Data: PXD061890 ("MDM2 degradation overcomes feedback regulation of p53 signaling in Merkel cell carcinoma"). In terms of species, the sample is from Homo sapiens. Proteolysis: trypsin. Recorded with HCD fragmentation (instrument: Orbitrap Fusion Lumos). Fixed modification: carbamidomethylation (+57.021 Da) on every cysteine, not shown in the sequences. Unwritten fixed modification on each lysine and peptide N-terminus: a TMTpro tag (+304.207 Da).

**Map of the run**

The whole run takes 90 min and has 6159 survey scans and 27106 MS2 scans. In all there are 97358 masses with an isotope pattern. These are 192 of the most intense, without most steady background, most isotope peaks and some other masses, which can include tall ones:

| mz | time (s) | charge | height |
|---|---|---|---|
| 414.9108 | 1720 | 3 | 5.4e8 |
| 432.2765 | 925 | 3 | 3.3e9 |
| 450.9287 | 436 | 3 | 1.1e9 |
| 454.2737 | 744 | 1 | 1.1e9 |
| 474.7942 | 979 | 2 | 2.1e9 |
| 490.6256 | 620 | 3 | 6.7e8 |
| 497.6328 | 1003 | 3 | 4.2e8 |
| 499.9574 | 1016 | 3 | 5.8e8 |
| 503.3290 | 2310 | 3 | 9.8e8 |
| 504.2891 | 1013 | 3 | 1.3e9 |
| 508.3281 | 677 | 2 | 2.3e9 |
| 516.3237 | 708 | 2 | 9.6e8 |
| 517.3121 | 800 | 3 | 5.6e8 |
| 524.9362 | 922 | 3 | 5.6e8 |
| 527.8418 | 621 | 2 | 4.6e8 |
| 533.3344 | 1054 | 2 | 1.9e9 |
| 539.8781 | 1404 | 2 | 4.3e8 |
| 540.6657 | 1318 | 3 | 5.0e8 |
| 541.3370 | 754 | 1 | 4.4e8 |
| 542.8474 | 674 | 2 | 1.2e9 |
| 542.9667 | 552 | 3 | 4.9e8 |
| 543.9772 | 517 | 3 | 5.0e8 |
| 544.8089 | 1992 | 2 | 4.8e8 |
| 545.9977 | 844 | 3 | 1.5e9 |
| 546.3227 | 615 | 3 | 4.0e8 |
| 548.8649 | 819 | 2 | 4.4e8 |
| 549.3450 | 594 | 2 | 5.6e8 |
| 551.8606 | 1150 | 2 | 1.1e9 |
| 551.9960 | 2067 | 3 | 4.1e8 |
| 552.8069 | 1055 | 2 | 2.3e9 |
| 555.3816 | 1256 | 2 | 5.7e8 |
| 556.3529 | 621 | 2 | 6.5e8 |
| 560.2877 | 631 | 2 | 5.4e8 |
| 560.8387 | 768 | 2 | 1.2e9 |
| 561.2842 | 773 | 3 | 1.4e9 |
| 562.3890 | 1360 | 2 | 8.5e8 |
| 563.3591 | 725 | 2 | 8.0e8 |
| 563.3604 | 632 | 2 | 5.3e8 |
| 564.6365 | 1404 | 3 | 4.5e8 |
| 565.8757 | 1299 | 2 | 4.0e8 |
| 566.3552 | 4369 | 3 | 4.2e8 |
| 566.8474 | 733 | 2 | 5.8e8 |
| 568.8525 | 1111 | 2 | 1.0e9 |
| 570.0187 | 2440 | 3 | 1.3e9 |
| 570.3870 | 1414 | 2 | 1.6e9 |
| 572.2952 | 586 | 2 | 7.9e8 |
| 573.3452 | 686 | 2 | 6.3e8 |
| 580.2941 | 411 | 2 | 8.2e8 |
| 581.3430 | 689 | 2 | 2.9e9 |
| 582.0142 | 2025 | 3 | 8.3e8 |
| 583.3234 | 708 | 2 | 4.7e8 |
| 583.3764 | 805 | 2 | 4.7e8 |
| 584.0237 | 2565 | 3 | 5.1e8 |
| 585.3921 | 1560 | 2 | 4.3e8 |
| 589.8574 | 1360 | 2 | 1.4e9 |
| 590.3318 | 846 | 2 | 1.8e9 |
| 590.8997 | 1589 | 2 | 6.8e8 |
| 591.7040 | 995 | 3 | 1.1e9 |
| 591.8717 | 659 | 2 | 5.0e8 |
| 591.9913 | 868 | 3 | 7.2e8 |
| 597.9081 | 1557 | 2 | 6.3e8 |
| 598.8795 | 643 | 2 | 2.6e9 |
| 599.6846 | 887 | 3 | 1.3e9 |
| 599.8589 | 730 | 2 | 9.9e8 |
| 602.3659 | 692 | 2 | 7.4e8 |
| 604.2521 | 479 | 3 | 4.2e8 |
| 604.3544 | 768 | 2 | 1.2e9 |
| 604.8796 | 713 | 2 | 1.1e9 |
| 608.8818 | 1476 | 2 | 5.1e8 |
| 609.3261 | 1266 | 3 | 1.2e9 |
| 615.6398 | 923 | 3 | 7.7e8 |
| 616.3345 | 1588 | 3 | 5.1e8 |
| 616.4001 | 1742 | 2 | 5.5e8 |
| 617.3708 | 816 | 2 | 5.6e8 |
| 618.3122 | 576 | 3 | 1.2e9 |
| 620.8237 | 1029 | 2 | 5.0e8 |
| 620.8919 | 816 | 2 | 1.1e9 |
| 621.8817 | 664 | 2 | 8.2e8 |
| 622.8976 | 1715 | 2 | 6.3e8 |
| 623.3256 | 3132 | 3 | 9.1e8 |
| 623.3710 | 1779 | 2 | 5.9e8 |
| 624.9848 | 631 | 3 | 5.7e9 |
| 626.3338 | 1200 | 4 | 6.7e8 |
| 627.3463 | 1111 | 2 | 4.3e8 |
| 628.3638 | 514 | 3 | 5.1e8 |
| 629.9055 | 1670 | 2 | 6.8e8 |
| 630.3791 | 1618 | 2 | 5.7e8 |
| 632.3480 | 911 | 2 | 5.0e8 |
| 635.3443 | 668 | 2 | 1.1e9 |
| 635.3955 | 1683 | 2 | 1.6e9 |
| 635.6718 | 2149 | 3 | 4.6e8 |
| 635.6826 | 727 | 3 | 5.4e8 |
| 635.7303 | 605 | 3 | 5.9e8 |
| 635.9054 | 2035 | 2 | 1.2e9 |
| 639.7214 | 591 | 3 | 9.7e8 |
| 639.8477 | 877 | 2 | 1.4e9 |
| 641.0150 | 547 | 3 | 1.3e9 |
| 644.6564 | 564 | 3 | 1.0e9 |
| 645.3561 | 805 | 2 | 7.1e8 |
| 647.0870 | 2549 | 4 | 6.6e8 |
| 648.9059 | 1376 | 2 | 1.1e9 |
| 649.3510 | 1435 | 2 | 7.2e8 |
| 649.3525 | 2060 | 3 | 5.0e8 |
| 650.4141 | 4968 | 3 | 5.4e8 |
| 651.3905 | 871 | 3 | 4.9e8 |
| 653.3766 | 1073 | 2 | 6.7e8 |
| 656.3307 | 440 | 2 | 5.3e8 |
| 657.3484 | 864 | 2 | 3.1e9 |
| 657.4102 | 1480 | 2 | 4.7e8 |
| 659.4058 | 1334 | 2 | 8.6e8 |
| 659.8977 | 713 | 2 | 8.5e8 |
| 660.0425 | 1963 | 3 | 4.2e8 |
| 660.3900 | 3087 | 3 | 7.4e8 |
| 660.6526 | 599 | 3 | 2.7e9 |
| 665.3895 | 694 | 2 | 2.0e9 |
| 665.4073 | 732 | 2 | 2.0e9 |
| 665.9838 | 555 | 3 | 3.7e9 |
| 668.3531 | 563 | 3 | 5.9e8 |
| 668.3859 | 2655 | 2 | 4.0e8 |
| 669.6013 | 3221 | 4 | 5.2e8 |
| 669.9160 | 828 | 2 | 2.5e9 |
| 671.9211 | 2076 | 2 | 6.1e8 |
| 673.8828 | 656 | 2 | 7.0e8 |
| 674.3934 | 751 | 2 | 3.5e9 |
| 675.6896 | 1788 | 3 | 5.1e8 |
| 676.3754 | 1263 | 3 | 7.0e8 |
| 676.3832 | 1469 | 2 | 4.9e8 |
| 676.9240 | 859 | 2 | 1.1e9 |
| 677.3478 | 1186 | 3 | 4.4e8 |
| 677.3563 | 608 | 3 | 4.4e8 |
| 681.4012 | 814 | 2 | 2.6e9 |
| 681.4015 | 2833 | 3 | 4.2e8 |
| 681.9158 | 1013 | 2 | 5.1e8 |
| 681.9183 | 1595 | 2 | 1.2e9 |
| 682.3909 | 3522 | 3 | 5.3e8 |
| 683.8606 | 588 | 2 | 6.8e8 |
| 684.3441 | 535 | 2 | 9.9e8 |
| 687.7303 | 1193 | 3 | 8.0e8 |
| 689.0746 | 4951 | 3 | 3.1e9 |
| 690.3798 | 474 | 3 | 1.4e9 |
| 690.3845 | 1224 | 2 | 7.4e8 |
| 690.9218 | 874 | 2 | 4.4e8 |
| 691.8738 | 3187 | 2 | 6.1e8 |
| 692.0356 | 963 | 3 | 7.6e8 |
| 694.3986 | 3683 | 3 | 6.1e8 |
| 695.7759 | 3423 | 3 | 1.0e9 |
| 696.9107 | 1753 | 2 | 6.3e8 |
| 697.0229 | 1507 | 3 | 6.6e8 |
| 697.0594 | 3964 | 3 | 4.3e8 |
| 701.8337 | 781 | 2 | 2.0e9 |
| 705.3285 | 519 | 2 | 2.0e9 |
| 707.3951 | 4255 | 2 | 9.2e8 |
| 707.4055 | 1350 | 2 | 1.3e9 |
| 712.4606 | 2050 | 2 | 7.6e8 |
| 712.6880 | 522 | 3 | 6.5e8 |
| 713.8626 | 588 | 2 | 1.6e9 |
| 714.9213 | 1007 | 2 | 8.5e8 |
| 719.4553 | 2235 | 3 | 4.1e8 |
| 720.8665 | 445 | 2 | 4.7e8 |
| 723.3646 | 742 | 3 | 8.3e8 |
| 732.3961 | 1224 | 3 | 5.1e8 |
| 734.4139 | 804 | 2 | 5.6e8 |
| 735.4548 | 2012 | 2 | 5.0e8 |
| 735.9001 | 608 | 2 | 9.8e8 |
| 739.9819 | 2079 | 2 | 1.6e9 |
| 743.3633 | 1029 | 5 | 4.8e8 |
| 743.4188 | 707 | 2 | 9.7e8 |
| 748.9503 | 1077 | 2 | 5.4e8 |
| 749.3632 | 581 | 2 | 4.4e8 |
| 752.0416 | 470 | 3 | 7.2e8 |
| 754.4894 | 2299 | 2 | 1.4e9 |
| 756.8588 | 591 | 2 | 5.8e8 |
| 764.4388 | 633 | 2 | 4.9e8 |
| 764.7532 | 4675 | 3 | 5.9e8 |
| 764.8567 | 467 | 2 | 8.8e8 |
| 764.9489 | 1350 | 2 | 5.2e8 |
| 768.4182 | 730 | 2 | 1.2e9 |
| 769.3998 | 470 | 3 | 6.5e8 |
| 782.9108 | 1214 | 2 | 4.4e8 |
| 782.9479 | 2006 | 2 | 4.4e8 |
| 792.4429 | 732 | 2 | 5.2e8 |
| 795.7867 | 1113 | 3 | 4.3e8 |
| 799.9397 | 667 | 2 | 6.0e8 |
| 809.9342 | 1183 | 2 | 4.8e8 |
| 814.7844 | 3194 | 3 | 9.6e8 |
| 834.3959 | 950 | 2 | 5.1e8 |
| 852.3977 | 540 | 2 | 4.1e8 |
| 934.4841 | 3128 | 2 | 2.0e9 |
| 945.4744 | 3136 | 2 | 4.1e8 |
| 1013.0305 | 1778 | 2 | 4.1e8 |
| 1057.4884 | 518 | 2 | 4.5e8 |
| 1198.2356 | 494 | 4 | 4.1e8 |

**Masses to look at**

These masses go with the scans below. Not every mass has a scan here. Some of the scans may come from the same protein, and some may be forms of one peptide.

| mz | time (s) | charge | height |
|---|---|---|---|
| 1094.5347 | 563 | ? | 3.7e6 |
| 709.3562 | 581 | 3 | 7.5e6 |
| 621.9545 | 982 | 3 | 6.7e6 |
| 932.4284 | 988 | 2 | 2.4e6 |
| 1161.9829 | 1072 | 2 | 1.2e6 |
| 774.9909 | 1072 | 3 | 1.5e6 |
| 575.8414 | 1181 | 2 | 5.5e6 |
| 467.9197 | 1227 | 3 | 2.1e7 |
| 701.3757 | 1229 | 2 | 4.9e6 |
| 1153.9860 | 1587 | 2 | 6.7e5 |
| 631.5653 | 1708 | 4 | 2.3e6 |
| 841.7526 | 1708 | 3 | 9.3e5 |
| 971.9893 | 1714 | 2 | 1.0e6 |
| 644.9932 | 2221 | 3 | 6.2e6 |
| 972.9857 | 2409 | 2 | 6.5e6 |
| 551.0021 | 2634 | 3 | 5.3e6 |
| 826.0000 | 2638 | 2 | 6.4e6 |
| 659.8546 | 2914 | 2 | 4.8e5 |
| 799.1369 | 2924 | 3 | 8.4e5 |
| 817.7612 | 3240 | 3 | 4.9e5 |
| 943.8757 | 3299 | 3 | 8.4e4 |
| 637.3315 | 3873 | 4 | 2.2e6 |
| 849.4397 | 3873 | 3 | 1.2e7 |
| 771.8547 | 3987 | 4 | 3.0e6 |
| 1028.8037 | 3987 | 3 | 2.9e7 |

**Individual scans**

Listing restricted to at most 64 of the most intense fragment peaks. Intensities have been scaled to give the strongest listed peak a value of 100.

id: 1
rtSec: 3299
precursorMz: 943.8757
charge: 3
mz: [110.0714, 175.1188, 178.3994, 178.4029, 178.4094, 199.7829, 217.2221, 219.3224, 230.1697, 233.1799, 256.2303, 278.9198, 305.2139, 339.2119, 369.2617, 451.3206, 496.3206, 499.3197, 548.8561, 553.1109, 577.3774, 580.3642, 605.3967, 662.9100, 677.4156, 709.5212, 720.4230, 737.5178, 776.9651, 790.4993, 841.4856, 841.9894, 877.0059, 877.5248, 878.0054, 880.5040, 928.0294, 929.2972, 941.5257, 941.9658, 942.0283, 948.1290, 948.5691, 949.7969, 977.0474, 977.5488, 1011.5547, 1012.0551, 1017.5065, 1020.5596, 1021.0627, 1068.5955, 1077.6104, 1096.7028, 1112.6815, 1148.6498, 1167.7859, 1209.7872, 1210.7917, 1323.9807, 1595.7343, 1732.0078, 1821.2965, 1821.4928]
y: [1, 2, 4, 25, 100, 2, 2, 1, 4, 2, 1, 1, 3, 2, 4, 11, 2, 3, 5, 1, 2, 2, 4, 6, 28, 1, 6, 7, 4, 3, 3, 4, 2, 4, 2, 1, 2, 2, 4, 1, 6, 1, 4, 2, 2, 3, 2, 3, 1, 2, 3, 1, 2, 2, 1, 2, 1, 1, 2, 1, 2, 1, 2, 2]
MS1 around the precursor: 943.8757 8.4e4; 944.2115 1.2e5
Candidate sequences:
* KPYVLN(+0.98)DLEAEASLPEK (very high)
Peak labels: 677.4156 y3; 451.3206 y1; 737.5178 b1; 662.9100 b6++; 720.4230 b7++; 942.0283 b11++ M+1; 548.8561 b4++; 605.3967 b5++; 841.9894 b9++ M+1; 877.5248 y5; 369.2617 b1++; 941.5257 b11++; 776.9651 b8++; 948.5691 y6; 790.4993 y4; 305.2139 tag ion; 841.4856 b9++; 977.5488 b12++ M+1; 1021.0627 b13++ M+1; 1012.0551 b13-NH3++; 499.3197 b3++; 339.2119 y3++; 580.3642 y2; 1096.7028 b4; 1011.5547 b13-H2O++; 1148.6498 y8; 1020.5596 b13++; 1077.6104 y7; 877.0059 b10++; 1210.7917 b5 M+1; 977.0474 b12++; 1209.7872 b5; 709.5212 a1; 1068.5955 b14-NH3++

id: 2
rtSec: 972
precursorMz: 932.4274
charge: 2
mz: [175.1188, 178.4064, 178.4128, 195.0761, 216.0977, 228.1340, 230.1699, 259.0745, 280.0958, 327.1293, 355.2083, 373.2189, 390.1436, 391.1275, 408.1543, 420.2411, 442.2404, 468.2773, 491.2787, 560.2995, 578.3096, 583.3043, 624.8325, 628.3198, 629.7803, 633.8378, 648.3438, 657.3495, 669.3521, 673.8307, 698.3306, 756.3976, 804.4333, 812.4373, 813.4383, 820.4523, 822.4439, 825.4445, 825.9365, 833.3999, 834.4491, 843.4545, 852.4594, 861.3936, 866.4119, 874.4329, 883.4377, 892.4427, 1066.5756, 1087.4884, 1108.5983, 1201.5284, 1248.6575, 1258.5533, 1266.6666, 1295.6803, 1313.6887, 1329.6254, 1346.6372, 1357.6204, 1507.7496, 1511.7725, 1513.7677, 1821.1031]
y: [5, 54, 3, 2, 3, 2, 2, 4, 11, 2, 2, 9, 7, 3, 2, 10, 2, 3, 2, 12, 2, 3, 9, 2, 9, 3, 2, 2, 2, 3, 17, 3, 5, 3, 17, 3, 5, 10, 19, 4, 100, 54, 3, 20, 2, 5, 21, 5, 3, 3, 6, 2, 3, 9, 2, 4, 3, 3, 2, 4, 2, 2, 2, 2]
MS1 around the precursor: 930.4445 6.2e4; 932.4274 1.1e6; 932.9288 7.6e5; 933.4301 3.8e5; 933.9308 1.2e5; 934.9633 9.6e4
Candidate sequences:
* YDDYPENGVVQM(+15.99)N (high)
Peak labels: 861.3936 b4; 698.3306 b3; 280.0958 y2; 1258.5533 b8; 390.1436 y3-H2O; 1357.6204 b9; 833.3999 a4; 1087.4884 b6; 583.3043 b2; 391.1275 y3-NH3; 1329.6254 a9; 468.2773 b1; 216.0977 y2-CH4SO; 408.1543 y3; 1201.5284 b7

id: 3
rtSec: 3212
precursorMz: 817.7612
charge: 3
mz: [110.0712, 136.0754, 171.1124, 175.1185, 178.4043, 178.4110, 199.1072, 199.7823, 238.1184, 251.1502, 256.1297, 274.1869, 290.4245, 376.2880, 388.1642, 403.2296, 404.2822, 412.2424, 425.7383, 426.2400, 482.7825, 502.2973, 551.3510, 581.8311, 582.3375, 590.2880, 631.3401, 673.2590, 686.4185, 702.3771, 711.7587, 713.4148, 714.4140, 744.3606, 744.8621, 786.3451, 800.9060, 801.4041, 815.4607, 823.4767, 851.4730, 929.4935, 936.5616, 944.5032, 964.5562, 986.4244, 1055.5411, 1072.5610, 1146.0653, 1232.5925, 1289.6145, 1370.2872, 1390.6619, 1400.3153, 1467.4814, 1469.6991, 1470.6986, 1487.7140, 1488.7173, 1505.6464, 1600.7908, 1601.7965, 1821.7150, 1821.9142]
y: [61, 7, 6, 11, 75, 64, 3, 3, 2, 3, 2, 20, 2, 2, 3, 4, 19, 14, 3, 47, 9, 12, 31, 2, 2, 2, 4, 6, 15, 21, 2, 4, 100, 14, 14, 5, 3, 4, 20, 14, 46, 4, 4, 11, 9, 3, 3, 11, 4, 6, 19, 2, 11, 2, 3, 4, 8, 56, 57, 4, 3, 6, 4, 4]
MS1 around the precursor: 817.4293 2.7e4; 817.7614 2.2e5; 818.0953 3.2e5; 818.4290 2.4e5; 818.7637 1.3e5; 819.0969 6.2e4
Candidate sequences:
* VFYHLPTGCQEIAEVEVR (very high)
Peak labels: 714.4140 b3; 110.0712 imm. H; 1488.7173 y13 M+1; 1487.7140 y13; 426.2400 b4++; 851.4730 b4; 551.3510 b2; 702.3771 y6; 274.1869 y2; 815.4607 y7; 1289.6145 y11; 404.2822 b1; 686.4185 a3; 744.8621 y13++ M+1; 744.3606 y13++; 823.4767 a4; 502.2973 y4; 1390.6619 y12; 944.5032 y8; 1072.5610 y9; 175.1185 y1; 964.5562 b5; 482.7825 b5++; 1470.6986 y13-NH3; 136.0754 imm. Y; 1232.5925 y10; 673.2590 int PTGCQE; 171.1124 int PT-CO; 936.5616 a5; 1469.6991 y13-H2O; 403.2296 y3; 801.4041 y14++ M+1; 631.3401 y5; 199.1072 int PT; 1600.7908 y14; 1055.5411 y9-NH3; 800.9060 y14++; 251.1502 int HL; 256.1297 int PTG; 376.2880 a1; 582.3375 b7++ M+1; 238.1184 int PTG-H2O; 581.8311 b7++

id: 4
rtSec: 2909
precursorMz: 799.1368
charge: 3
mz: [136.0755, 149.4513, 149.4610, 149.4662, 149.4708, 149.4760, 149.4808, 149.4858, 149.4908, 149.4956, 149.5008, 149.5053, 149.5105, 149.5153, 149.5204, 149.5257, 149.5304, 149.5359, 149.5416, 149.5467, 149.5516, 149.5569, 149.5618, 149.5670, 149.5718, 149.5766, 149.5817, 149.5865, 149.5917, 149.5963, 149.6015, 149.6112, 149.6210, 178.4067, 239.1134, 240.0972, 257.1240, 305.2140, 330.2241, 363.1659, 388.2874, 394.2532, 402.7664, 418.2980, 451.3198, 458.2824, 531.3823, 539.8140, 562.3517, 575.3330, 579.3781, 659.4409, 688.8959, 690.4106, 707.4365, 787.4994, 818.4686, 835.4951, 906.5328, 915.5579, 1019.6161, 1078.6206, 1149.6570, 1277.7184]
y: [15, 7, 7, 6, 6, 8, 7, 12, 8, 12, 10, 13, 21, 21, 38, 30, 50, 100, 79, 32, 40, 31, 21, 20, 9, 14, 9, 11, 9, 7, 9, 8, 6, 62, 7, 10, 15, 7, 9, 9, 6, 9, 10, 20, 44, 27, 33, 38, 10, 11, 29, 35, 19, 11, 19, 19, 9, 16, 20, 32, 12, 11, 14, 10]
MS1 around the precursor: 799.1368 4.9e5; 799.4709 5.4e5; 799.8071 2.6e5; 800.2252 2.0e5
Candidate sequences:
* LIQQQYAQVLAQQQK (very high)
Peak labels: 451.3198 y1; 659.4409 b3; 531.3823 b2; 915.5579 b5; 579.3781 y2; 906.5328 y5; 418.2980 b1; 787.4994 b4; 707.4365 y3; 835.4951 y4; 136.0755 imm. Y; 1149.6570 b7; 1019.6161 y6; 690.4106 y3-NH3; 1078.6206 b6; 1277.7184 b8; 562.3517 y2-NH3; 818.4686 y4-NH3; 363.1659 int QYA; 305.2140 tag ion

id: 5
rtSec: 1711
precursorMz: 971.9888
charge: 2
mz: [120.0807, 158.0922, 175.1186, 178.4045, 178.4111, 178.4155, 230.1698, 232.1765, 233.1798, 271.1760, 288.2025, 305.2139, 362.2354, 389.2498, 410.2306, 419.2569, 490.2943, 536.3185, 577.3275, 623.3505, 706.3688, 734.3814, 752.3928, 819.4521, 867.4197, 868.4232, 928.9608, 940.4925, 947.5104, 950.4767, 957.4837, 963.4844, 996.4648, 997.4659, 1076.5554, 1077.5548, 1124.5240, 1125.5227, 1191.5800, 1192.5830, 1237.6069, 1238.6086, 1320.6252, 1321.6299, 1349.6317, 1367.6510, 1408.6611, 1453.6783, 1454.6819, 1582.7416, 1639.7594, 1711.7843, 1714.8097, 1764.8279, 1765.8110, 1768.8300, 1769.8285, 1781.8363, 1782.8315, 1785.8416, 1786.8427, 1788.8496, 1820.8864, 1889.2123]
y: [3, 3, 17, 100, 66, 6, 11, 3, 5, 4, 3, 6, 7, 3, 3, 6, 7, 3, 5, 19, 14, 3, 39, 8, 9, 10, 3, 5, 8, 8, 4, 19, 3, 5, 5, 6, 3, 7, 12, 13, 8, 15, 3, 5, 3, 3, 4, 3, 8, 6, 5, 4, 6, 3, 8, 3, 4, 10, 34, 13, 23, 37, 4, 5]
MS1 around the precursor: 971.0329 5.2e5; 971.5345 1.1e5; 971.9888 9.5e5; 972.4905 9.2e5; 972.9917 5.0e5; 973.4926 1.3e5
Candidate sequences:
* GGASELQEDESFTLR (very high)
Peak labels: 752.3928 y6; 623.3505 y5; 175.1186 y1; 706.3688 b5; 1192.5830 b9 M+1; 1191.5800 b9; 867.4197 y7; 1237.6069 y10; 947.5104 b7; 819.4521 b6; 490.2943 b3; 362.2354 b1; 419.2569 b2; 1077.5548 b8 M+1; 305.2139 tag ion; 1321.6299 b10 M+1; 577.3275 b4; 1076.5554 b8; 271.1760 y2-NH3; 536.3185 y4; 1320.6252 b10; 288.2025 y2; 389.2498 y3; 996.4648 y8; 158.0922 y1-NH3; 1453.6783 y12; 1349.6317 y11-NH3; 734.3814 y6-H2O; 120.0807 imm. F; 1124.5240 y9

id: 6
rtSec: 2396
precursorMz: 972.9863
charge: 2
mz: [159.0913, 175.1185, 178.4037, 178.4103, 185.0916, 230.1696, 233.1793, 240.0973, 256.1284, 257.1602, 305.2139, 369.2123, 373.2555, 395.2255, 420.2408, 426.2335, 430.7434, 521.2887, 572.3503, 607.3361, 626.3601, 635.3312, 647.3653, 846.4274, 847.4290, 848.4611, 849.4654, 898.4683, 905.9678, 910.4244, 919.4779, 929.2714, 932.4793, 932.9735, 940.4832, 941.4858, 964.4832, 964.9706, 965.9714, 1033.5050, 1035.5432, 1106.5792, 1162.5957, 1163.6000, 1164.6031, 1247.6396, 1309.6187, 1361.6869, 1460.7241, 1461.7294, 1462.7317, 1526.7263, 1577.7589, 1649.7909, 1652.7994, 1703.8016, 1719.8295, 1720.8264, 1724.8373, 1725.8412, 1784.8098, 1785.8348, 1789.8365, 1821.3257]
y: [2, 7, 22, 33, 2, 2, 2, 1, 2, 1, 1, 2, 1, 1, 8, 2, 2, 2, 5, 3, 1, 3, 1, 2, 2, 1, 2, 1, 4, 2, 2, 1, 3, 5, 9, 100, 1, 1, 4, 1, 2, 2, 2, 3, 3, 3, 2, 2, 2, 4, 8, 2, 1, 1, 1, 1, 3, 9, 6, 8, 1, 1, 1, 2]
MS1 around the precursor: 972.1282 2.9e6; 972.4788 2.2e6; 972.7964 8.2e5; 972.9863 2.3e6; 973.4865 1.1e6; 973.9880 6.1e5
Candidate sequences:
* DTNM(+15.99)GAWFEAQVVR isolated at M+1 (high)
Peak labels: 940.4832 p-CH4SO++; 420.2408 b1; 175.1185 y1; 572.3503 y5; 1461.7294 y13-CH4SO M+1; 607.3361 a3; 1164.6031 y10 M+2; 635.3312 b3; 1163.6000 y10 M+1; 847.4290 b6-CH4SO M+1; 1162.5957 y10; 910.4244 b6; 1460.7241 y13-CH4SO; 159.0913 imm. W; 846.4274 b6-CH4SO; 521.2887 b2; 849.4654 y7 M+1; 305.2139 tag ion; 848.4611 y7; 257.1602 y2-NH3; 373.2555 y3

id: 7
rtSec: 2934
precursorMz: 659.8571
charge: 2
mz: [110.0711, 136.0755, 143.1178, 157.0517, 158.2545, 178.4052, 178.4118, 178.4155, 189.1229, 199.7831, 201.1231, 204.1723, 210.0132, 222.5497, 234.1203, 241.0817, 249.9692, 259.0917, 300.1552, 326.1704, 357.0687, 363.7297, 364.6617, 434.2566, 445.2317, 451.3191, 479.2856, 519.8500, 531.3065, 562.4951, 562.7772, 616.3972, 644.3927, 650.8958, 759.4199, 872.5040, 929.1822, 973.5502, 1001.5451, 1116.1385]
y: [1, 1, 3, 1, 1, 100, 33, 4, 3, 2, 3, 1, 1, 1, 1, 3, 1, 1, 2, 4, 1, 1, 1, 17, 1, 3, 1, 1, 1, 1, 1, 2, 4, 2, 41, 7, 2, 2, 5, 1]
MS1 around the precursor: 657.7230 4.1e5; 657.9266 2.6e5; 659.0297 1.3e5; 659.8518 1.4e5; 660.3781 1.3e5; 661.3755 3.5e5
Candidate sequences:
* EPIDIEEGI (very high)
Peak labels: 759.4199 b4; 434.2566 b1; 872.5040 b5; 1001.5451 b6; 644.3927 b3; 326.1704 int PID; 189.1229 y2; 616.3972 a3; 300.1552 y3-H2O; 973.5502 a6; 531.3065 b2

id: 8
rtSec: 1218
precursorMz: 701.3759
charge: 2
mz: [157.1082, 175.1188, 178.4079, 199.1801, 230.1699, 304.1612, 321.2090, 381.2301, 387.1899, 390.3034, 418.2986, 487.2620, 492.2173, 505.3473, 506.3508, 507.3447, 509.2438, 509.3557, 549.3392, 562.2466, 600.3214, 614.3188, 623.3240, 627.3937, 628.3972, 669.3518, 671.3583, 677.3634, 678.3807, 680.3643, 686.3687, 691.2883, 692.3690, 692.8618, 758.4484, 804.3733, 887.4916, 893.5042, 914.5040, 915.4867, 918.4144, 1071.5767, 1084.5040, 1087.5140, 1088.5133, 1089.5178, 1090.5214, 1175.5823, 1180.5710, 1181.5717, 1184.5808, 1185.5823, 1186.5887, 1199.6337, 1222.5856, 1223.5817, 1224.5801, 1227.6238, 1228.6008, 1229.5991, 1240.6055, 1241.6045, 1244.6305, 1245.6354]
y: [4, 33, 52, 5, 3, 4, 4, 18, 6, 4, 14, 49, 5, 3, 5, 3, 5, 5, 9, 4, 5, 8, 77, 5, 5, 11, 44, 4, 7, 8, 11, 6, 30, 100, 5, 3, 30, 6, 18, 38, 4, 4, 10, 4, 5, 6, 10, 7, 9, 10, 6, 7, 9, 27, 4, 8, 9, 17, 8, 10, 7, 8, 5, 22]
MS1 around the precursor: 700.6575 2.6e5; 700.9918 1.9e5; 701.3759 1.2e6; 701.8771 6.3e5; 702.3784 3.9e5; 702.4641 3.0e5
Candidate sequences:
* LRHEEEER (high)
Peak labels: 692.8618 p-NH3++; 175.1188 y1; 692.3690 p-H2O++; 1199.6337 a7; 1227.6238 b7; 418.2986 b1; 614.3188 b7++; 691.2883 y5; 304.1612 y2; 390.3034 a1; 562.2466 y4; 157.1082 y1-H2O

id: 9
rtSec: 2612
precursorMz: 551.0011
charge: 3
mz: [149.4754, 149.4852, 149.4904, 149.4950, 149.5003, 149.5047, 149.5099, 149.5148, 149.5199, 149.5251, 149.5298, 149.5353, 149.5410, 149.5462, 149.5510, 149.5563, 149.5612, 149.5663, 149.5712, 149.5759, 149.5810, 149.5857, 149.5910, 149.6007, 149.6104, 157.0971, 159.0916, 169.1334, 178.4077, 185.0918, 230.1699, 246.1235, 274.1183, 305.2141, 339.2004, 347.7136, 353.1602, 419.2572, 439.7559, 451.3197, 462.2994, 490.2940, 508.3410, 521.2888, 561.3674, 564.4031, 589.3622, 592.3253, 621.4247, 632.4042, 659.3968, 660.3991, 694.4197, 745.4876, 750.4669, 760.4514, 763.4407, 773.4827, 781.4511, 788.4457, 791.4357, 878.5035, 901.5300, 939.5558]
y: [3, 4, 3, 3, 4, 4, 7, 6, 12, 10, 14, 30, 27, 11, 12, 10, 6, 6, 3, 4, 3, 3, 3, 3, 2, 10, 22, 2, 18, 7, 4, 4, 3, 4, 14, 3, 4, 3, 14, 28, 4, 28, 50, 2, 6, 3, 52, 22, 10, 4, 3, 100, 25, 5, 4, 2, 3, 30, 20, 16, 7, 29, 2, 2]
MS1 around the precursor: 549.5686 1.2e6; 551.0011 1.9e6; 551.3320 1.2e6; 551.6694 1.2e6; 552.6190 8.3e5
Candidate sequences:
* GGAVAIPSWGK (very high)
Peak labels: 660.3991 b5; 589.3622 b4; 508.3410 y2; 773.4827 b6; 878.5035 y5; 451.3197 y1; 490.2940 b3; 694.4197 y3; 159.0916 imm. W; 781.4511 y4; 339.2004 y3-NH3++; 439.7559 y5++; 157.0971 int PS-CO; 185.0918 int PS; 561.3674 a4; 745.4876 a6; 305.2141 tag ion; 246.1235 int SW-CO; 632.4042 a5; 462.2994 a3; 763.4407 y4-H2O; 347.7136 y3++; 419.2572 b2; 274.1183 int SW; 939.5558 b8-H2O

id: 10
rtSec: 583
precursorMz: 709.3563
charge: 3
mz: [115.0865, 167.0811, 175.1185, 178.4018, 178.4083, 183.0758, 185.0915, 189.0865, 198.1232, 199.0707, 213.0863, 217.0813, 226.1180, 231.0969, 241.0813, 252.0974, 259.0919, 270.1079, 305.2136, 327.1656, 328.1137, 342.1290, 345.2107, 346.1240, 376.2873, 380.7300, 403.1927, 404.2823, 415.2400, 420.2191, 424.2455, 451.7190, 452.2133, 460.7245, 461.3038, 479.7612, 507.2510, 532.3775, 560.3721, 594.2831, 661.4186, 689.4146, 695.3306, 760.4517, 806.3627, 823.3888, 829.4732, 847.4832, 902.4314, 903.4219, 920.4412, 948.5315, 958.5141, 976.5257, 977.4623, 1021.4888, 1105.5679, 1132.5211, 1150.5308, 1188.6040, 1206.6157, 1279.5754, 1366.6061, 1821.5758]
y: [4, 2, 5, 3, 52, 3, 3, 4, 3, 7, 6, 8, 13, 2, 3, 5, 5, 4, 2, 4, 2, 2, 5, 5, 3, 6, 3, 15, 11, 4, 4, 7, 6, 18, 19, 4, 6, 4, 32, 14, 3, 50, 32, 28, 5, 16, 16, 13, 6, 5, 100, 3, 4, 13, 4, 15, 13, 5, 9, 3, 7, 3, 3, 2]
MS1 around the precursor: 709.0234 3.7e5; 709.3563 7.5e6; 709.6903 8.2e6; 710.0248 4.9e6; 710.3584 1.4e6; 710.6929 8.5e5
Candidate sequences:
* VGVEASEETPQTSSSSAR (very high)
Peak labels: 920.4412 y9; 689.4146 b4; 695.3306 y7; 560.3721 b3; 760.4517 b5; 461.3038 b2; 460.7245 y9++; 823.3888 y8; 829.4732 b6-H2O; 404.2823 b1; 1021.4888 y10; 594.2831 y6; 1105.5679 b8; 976.5257 b7; 847.4832 b6; 226.1180 int PQ; 1150.5308 y11; 217.0813 int SE; 451.7190 y9-H2O++; 199.0707 int SE-H2O; 1206.6157 b9; 213.0863 int ET-H2O; 507.2510 y5; 452.2133 y9-NH3++; 902.4314 y9-H2O; 175.1185 y1; 806.3627 y8-NH3; 259.0919 int EE; 1132.5211 y11-H2O; 346.1240 int SEE; 903.4219 y9-NH3; 420.2191 y4; 532.3775 a3; 327.1656 int TPQ; 189.0865 int TS; 958.5141 b7-H2O; 198.1232 int PQ-CO; 241.0813 int EE-H2O; 1188.6040 b9-H2O; 661.4186 a4; 403.1927 y4-NH3; 948.5315 a7; 1366.6061 y13; 376.2873 a1; 1279.5754 y12; 305.2136 tag ion; 231.0969 int ET; 328.1137 int SEE-H2O

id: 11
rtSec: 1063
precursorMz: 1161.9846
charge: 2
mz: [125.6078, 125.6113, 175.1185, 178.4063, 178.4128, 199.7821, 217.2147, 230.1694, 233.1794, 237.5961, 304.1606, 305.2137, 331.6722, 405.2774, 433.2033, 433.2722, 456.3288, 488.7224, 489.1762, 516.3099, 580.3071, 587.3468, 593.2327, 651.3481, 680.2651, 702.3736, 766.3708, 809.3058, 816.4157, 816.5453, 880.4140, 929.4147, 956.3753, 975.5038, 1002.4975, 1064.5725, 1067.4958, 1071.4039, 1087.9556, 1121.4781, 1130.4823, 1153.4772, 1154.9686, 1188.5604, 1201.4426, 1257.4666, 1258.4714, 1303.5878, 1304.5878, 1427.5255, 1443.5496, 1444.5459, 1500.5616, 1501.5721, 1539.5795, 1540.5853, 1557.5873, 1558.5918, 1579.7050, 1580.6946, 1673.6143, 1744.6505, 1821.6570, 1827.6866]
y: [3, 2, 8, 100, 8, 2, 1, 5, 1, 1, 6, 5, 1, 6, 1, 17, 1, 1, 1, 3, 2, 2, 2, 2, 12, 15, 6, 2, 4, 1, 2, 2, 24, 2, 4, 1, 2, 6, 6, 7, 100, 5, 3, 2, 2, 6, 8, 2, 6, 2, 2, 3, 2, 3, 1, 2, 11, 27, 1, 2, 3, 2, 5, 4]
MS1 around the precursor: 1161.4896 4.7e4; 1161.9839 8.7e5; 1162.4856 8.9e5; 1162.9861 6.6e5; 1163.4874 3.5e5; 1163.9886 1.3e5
Candidate sequences:
* QM(+15.99)ADGGWGEDFESCEER (very high)
Peak labels: 956.3753 y7; 433.2722 b1; 702.3736 b4-CH4SO; 680.2651 y5; 1557.5873 y13; 175.1185 y1; 1258.4714 y10 M+1; 1071.4039 y8; 766.3708 b4; 304.1606 y2; 1257.4666 y10; 405.2774 a1; 305.2137 tag ion; 1002.4975 b7-CH4SO; 816.4157 b6-CH4SO; 516.3099 b2-CH4SO; 1444.5459 y11 M+1; 1501.5721 y12 M+1; 1188.5604 b9-CH4SO; 1303.5878 b10-CH4SO; 593.2327 y4; 809.3058 y6; 1443.5496 y11; 651.3481 b3; 580.3071 b2; 587.3468 b3-CH4SO; 1540.5853 y13-H2O M+1; 880.4140 b6; 1500.5616 y12; 1539.5795 y13-H2O; 1579.7050 b12-CH4SO; 433.2033 y3

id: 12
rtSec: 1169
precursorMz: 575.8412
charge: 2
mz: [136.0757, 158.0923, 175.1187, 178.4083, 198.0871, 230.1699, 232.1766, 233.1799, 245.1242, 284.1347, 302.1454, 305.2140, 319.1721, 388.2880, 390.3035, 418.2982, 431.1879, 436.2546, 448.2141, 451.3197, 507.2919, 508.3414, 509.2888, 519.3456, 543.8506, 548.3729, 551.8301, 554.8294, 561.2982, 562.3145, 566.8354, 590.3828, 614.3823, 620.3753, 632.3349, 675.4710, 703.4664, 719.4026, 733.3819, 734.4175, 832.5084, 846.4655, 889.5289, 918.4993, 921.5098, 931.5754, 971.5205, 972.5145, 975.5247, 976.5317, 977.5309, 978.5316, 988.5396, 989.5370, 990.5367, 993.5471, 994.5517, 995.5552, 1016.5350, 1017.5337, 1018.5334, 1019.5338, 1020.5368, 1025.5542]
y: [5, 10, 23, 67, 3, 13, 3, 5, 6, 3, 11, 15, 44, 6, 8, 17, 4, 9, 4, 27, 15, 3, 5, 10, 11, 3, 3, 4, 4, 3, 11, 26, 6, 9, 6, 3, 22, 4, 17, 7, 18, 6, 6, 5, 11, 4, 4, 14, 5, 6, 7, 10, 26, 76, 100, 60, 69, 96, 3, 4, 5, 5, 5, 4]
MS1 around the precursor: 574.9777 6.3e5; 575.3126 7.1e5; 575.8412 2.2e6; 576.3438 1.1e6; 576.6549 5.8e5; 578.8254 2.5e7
Candidate sequences:
* LTALEGSR (very high)
Peak labels: 319.1721 y3; 590.3828 b3; 175.1187 y1; 703.4664 b4; 832.5084 b5; 733.3819 y7; 418.2982 b1; 305.2140 tag ion; 566.8354 p-H2O++; 302.1454 y3-NH3; 519.3456 b2; 158.0923 y1-NH3; 390.3035 a1; 889.5289 b6; 632.3349 y6; 245.1242 y2-NH3; 431.1879 y4-NH3; 561.2982 y5; 448.2141 y4; 675.4710 a4

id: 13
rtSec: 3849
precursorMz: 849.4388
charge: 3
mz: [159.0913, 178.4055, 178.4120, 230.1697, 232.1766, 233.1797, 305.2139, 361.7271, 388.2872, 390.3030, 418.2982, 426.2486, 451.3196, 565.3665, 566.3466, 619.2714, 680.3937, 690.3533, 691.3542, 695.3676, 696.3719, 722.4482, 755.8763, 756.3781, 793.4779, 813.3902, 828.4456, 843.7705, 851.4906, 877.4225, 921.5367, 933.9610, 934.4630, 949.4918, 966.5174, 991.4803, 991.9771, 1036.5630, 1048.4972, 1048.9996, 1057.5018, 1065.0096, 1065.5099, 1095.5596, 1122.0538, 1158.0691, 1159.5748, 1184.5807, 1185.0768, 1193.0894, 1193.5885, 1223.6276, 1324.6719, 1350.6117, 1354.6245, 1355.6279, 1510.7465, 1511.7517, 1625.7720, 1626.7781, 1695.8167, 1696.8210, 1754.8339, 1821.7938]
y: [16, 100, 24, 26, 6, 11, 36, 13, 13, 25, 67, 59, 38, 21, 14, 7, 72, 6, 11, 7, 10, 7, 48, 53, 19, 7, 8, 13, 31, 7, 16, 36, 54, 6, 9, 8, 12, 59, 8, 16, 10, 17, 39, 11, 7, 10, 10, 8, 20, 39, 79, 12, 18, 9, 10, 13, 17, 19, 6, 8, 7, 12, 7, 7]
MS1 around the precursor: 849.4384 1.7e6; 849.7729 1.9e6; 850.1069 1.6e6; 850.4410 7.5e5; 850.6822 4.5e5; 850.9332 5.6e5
Candidate sequences:
* IFDLQDWTQEDERDK (very high)
Peak labels: 680.3937 b3; 418.2982 b1; 1036.5630 b6; 426.2486 y4++; 934.4630 y12++ M+1; 756.3781 y9++ M+1; 755.8763 y9++; 1065.5099 y14++ M+1; 451.3196 y1; 305.2139 tag ion; 933.9610 y12++; 851.4906 y4; 390.3030 a1; 565.3665 b2; 1511.7517 y9 M+1; 793.4779 b4; 1324.6719 y8; 1510.7465 y9; 1065.0096 y14++; 1048.9996 b14++ M+1; 921.5367 b5; 159.0913 imm. W; 566.3466 y2; 843.7705 p-NH3+++; 361.7271 y3++; 1223.6276 y7; 991.9771 y13++ M+1; 1696.8210 b11 M+1; 1095.5596 y6; 966.5174 y5; 1626.7781 y10 M+1; 991.4803 y13++; 1048.4972 b14++; 877.4225 y11++; 1695.8167 b11; 813.3902 y10++; 722.4482 y3; 1625.7720 y10; 949.4918 y5-NH3

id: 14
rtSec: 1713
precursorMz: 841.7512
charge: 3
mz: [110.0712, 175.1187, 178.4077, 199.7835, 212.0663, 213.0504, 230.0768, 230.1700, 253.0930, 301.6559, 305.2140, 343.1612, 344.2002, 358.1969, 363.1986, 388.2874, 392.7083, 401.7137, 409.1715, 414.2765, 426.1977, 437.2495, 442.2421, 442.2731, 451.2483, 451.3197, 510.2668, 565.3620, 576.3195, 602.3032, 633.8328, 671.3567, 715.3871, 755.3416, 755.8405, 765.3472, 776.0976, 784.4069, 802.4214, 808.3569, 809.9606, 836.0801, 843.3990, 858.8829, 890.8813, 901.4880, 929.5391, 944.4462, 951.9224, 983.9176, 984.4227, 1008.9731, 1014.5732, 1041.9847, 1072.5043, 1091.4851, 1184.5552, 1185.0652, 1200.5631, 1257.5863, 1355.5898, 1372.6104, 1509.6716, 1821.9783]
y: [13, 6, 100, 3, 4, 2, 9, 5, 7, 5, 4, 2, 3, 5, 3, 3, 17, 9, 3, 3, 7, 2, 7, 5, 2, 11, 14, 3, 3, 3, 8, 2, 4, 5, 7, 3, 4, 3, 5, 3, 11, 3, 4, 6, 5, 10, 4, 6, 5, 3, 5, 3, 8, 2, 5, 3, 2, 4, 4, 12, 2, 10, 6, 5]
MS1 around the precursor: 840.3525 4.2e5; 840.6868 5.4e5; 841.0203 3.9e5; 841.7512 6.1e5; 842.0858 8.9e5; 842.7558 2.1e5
Candidate sequences:
* HCISVIHDGQQTAFDFTSR (very high)
Peak labels: 392.7083 b4-H2O++; 510.2668 y4; 110.0712 imm. H; 1257.5863 y11; 1372.6104 y12; 901.4880 b5; 401.7137 b4++; 1014.5732 b6; 633.8328 b8++; 442.2421 b5-H2O++; 253.0930 int HD; 755.8405 y13++ M+1; 1509.6716 y13; 944.4462 y8; 175.1187 y1; 301.6559 b2++; 358.1969 b3++; 1072.5043 y9; 442.2731 b1; 802.4214 b4; 755.3416 y13++; 1200.5631 y10; 715.3871 b3; 843.3990 y7; 305.2140 tag ion; 576.3195 b7++; 414.2765 a1; 836.0801 p-NH3+++; 602.3032 b2; 363.1986 y3; 784.4069 b4-H2O; 451.2483 b5++; 437.2495 int SVIH; 1355.5898 y12-NH3

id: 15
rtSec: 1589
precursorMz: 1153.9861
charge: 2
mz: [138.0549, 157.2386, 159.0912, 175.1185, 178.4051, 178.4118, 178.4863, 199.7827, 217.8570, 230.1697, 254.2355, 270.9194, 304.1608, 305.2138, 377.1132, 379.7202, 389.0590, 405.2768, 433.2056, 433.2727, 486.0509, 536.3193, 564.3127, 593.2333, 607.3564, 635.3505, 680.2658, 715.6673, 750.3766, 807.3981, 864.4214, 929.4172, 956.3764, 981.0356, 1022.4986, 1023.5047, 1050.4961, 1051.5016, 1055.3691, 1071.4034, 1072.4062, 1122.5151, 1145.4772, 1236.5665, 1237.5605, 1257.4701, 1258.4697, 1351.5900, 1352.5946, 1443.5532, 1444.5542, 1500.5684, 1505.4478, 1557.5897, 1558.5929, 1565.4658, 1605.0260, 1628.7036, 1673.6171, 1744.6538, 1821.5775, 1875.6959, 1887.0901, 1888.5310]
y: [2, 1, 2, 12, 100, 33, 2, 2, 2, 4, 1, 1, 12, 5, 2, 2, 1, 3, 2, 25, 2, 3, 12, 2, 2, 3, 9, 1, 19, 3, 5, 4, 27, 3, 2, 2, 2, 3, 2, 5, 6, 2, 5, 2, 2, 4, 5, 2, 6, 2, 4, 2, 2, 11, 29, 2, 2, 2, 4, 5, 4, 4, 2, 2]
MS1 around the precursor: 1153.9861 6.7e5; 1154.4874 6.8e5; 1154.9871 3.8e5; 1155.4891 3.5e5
Compared with scan 11, the neutral mass is about 16.00 Da lighter. Shared peaks include scan 11's y4, y5, y7, y8, y10, y11, y12 and y13. Moved by the same mass: scan 11's b2 to 564.3127, b3 to 635.3505, b4 to 750.3766, b6 to 864.4214.
Candidate sequences:
* QMADGGWGEDFESCEER (very high)
Peak labels: 956.3764 y7; 433.2727 b1; 750.3766 b4; 304.1608 y2; 564.3127 b2; 175.1185 y1; 1557.5897 y13; 680.2658 y5; 1072.4062 y8 M+1; 1071.4034 y8; 1258.4697 y10 M+1; 864.4214 b6; 1145.4772 p-NH3++; 305.2138 tag ion; 1257.4701 y10; 807.3981 b5; 635.3505 b3; 405.2768 a1; 536.3193 a2; 607.3564 a3; 1351.5900 b10; 593.2333 y4; 1500.5684 y12; 1050.4961 b7; 1023.5047 a7 M+1; 1443.5532 y11; 1237.5605 b9 M+1; 1236.5665 b9; 1022.4986 a7; 159.0912 imm. W; 433.2056 y3; 377.1132 int ESC

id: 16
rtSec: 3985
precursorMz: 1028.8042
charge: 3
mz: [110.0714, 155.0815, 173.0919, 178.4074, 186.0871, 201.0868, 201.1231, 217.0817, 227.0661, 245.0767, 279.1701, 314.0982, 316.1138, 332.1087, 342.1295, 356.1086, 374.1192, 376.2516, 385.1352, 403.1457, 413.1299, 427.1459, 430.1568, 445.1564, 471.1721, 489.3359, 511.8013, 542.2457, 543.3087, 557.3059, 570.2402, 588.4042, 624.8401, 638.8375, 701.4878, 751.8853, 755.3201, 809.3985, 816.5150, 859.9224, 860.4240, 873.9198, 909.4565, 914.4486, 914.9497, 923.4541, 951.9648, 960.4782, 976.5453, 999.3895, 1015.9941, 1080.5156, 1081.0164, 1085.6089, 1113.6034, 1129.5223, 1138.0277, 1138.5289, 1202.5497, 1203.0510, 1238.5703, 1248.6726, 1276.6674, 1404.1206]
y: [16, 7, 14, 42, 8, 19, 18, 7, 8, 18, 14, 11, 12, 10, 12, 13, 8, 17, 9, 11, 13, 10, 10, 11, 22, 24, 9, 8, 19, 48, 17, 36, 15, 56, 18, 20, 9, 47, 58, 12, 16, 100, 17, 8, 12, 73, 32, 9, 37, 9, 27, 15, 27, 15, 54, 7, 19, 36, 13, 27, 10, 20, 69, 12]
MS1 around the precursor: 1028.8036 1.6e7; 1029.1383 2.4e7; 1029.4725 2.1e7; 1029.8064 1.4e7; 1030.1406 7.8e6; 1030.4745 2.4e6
Candidate sequences:
* ALVLDCHYPEDEVGQEDEAESDIF (very high)
Peak labels: 873.9198 b12++; 923.4541 b13++; 1276.6674 b8; 816.5150 b5; 638.8375 b8++; 1113.6034 b7; 557.3059 b7++; 809.3985 b11++; 976.5453 b6; 1138.5289 b17++ M+1; 588.4042 b3; 951.9648 b14++; 1081.0164 b16++ M+1; 1203.0510 b18++ M+1; 1015.9941 b15++; 489.3359 b2; 471.1721 int PEDE; 1248.6726 a8; 751.8853 b10++; 201.0868 int EA; 1138.0277 b17++; 245.0767 int ED; 701.4878 b4; 376.2516 b1; 570.2402 int PEDEV; 110.0714 imm. H; 1080.5156 b16++; 1085.6089 a7; 279.1701 y2; 173.0919 int EA-CO; 356.1086 int EDE-H2O; 1202.5497 b18++; 914.9497 b13-H2O++ M+1; 316.1138 int DEA; 342.1295 int PED; 314.0982 int ESD-H2O; 403.1457 int AESD; 445.1564 int EDEA; 332.1087 int ESD; 430.1568 int GQED; 914.4486 b13-H2O++; 374.1192 int EDE; 186.0871 int GQ; 227.0661 int ED-H2O; 1129.5223 b17-NH3++; 217.0817 int ES

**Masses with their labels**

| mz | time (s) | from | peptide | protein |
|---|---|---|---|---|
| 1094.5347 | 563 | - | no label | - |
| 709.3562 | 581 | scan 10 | VGVEASEETPQTSSSSAR | GIGYF2 |
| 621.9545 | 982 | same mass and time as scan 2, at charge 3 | YDDYPENGVVQM(+15.99)N | UHRF1 |
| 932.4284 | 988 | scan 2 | YDDYPENGVVQM(+15.99)N | UHRF1 |
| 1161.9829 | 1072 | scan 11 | QM(+15.99)ADGGWGEDFESCEER | LSS |
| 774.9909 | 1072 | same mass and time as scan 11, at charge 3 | QM(+15.99)ADGGWGEDFESCEER | LSS |
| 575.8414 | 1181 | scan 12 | LTALEGSR | LLGL2 |
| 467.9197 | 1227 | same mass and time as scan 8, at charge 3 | LRHEEEER | GIGYF2 |
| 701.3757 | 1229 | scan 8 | LRHEEEER | GIGYF2 |
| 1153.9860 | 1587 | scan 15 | QMADGGWGEDFESCEER | LSS |
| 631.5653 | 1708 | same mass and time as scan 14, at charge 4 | HCISVIHDGQQTAFDFTSR | LLGL2 |
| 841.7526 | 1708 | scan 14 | HCISVIHDGQQTAFDFTSR | LLGL2 |
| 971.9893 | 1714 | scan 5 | GGASELQEDESFTLR | LLGL2 |
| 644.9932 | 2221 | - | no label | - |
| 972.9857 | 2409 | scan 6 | DTNM(+15.99)GAWFEAQVVR isolated at M+1 | UHRF1 |
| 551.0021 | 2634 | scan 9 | GGAVAIPSWGK | LSS |
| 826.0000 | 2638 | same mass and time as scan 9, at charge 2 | GGAVAIPSWGK | LSS |
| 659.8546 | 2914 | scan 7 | EPIDIEEGI | SUCLA2 |
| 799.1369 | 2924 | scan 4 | LIQQQYAQVLAQQQK | GIGYF2 |
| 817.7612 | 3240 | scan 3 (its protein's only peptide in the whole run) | VFYHLPTGCQEIAEVEVR | IPMK (rests on one peptide) |
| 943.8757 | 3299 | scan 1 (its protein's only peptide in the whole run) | KPYVLN(+0.98)DLEAEASLPEK | NOP16 (rests on one peptide) |
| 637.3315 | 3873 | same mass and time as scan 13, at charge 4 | IFDLQDWTQEDERDK | SUCLA2 |
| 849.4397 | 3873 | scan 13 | IFDLQDWTQEDERDK | SUCLA2 |
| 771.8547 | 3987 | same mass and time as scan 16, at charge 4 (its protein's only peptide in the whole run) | ALVLDCHYPEDEVGQEDEAESDIF | C1QBP (rests on one peptide) |
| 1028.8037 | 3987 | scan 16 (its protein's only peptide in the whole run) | ALVLDCHYPEDEVGQEDEAESDIF | C1QBP (rests on one peptide) |

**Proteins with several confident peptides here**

- Scans 2 and 6: 2 peptides of E3 ubiquitin-protein ligase UHRF1 (UHRF1, Q96T88). These scans cover residues 145-158 and 188-200 of its 793 residues.
- Scans 4, 8 and 10: 3 peptides of GRB10-interacting GYF protein 2 (GIGYF2, Q6Y7W6). These scans cover residues 362-379, 631-645 and 875-882 of its 1299 residues.
- Scans 5, 12 and 14: 3 peptides of LLGL scribble cell polarity complex component 2 (LLGL2, Q6P1M3). These scans cover residues 106-120, 313-331 and 835-842 of its 1020 residues.
- Scans 7 and 13: 2 peptides of Succinate--CoA ligase [ADP-forming] subunit beta, mitochondrial (SUCLA2, Q9P2R7). These scans cover residues 206-214 and 288-302 of its 463 residues.
- Scans 9, 11 and 15: 2 peptides of Lanosterol synthase (LSS, P48449). These scans cover residues 184-194 and 623-639 of its 732 residues.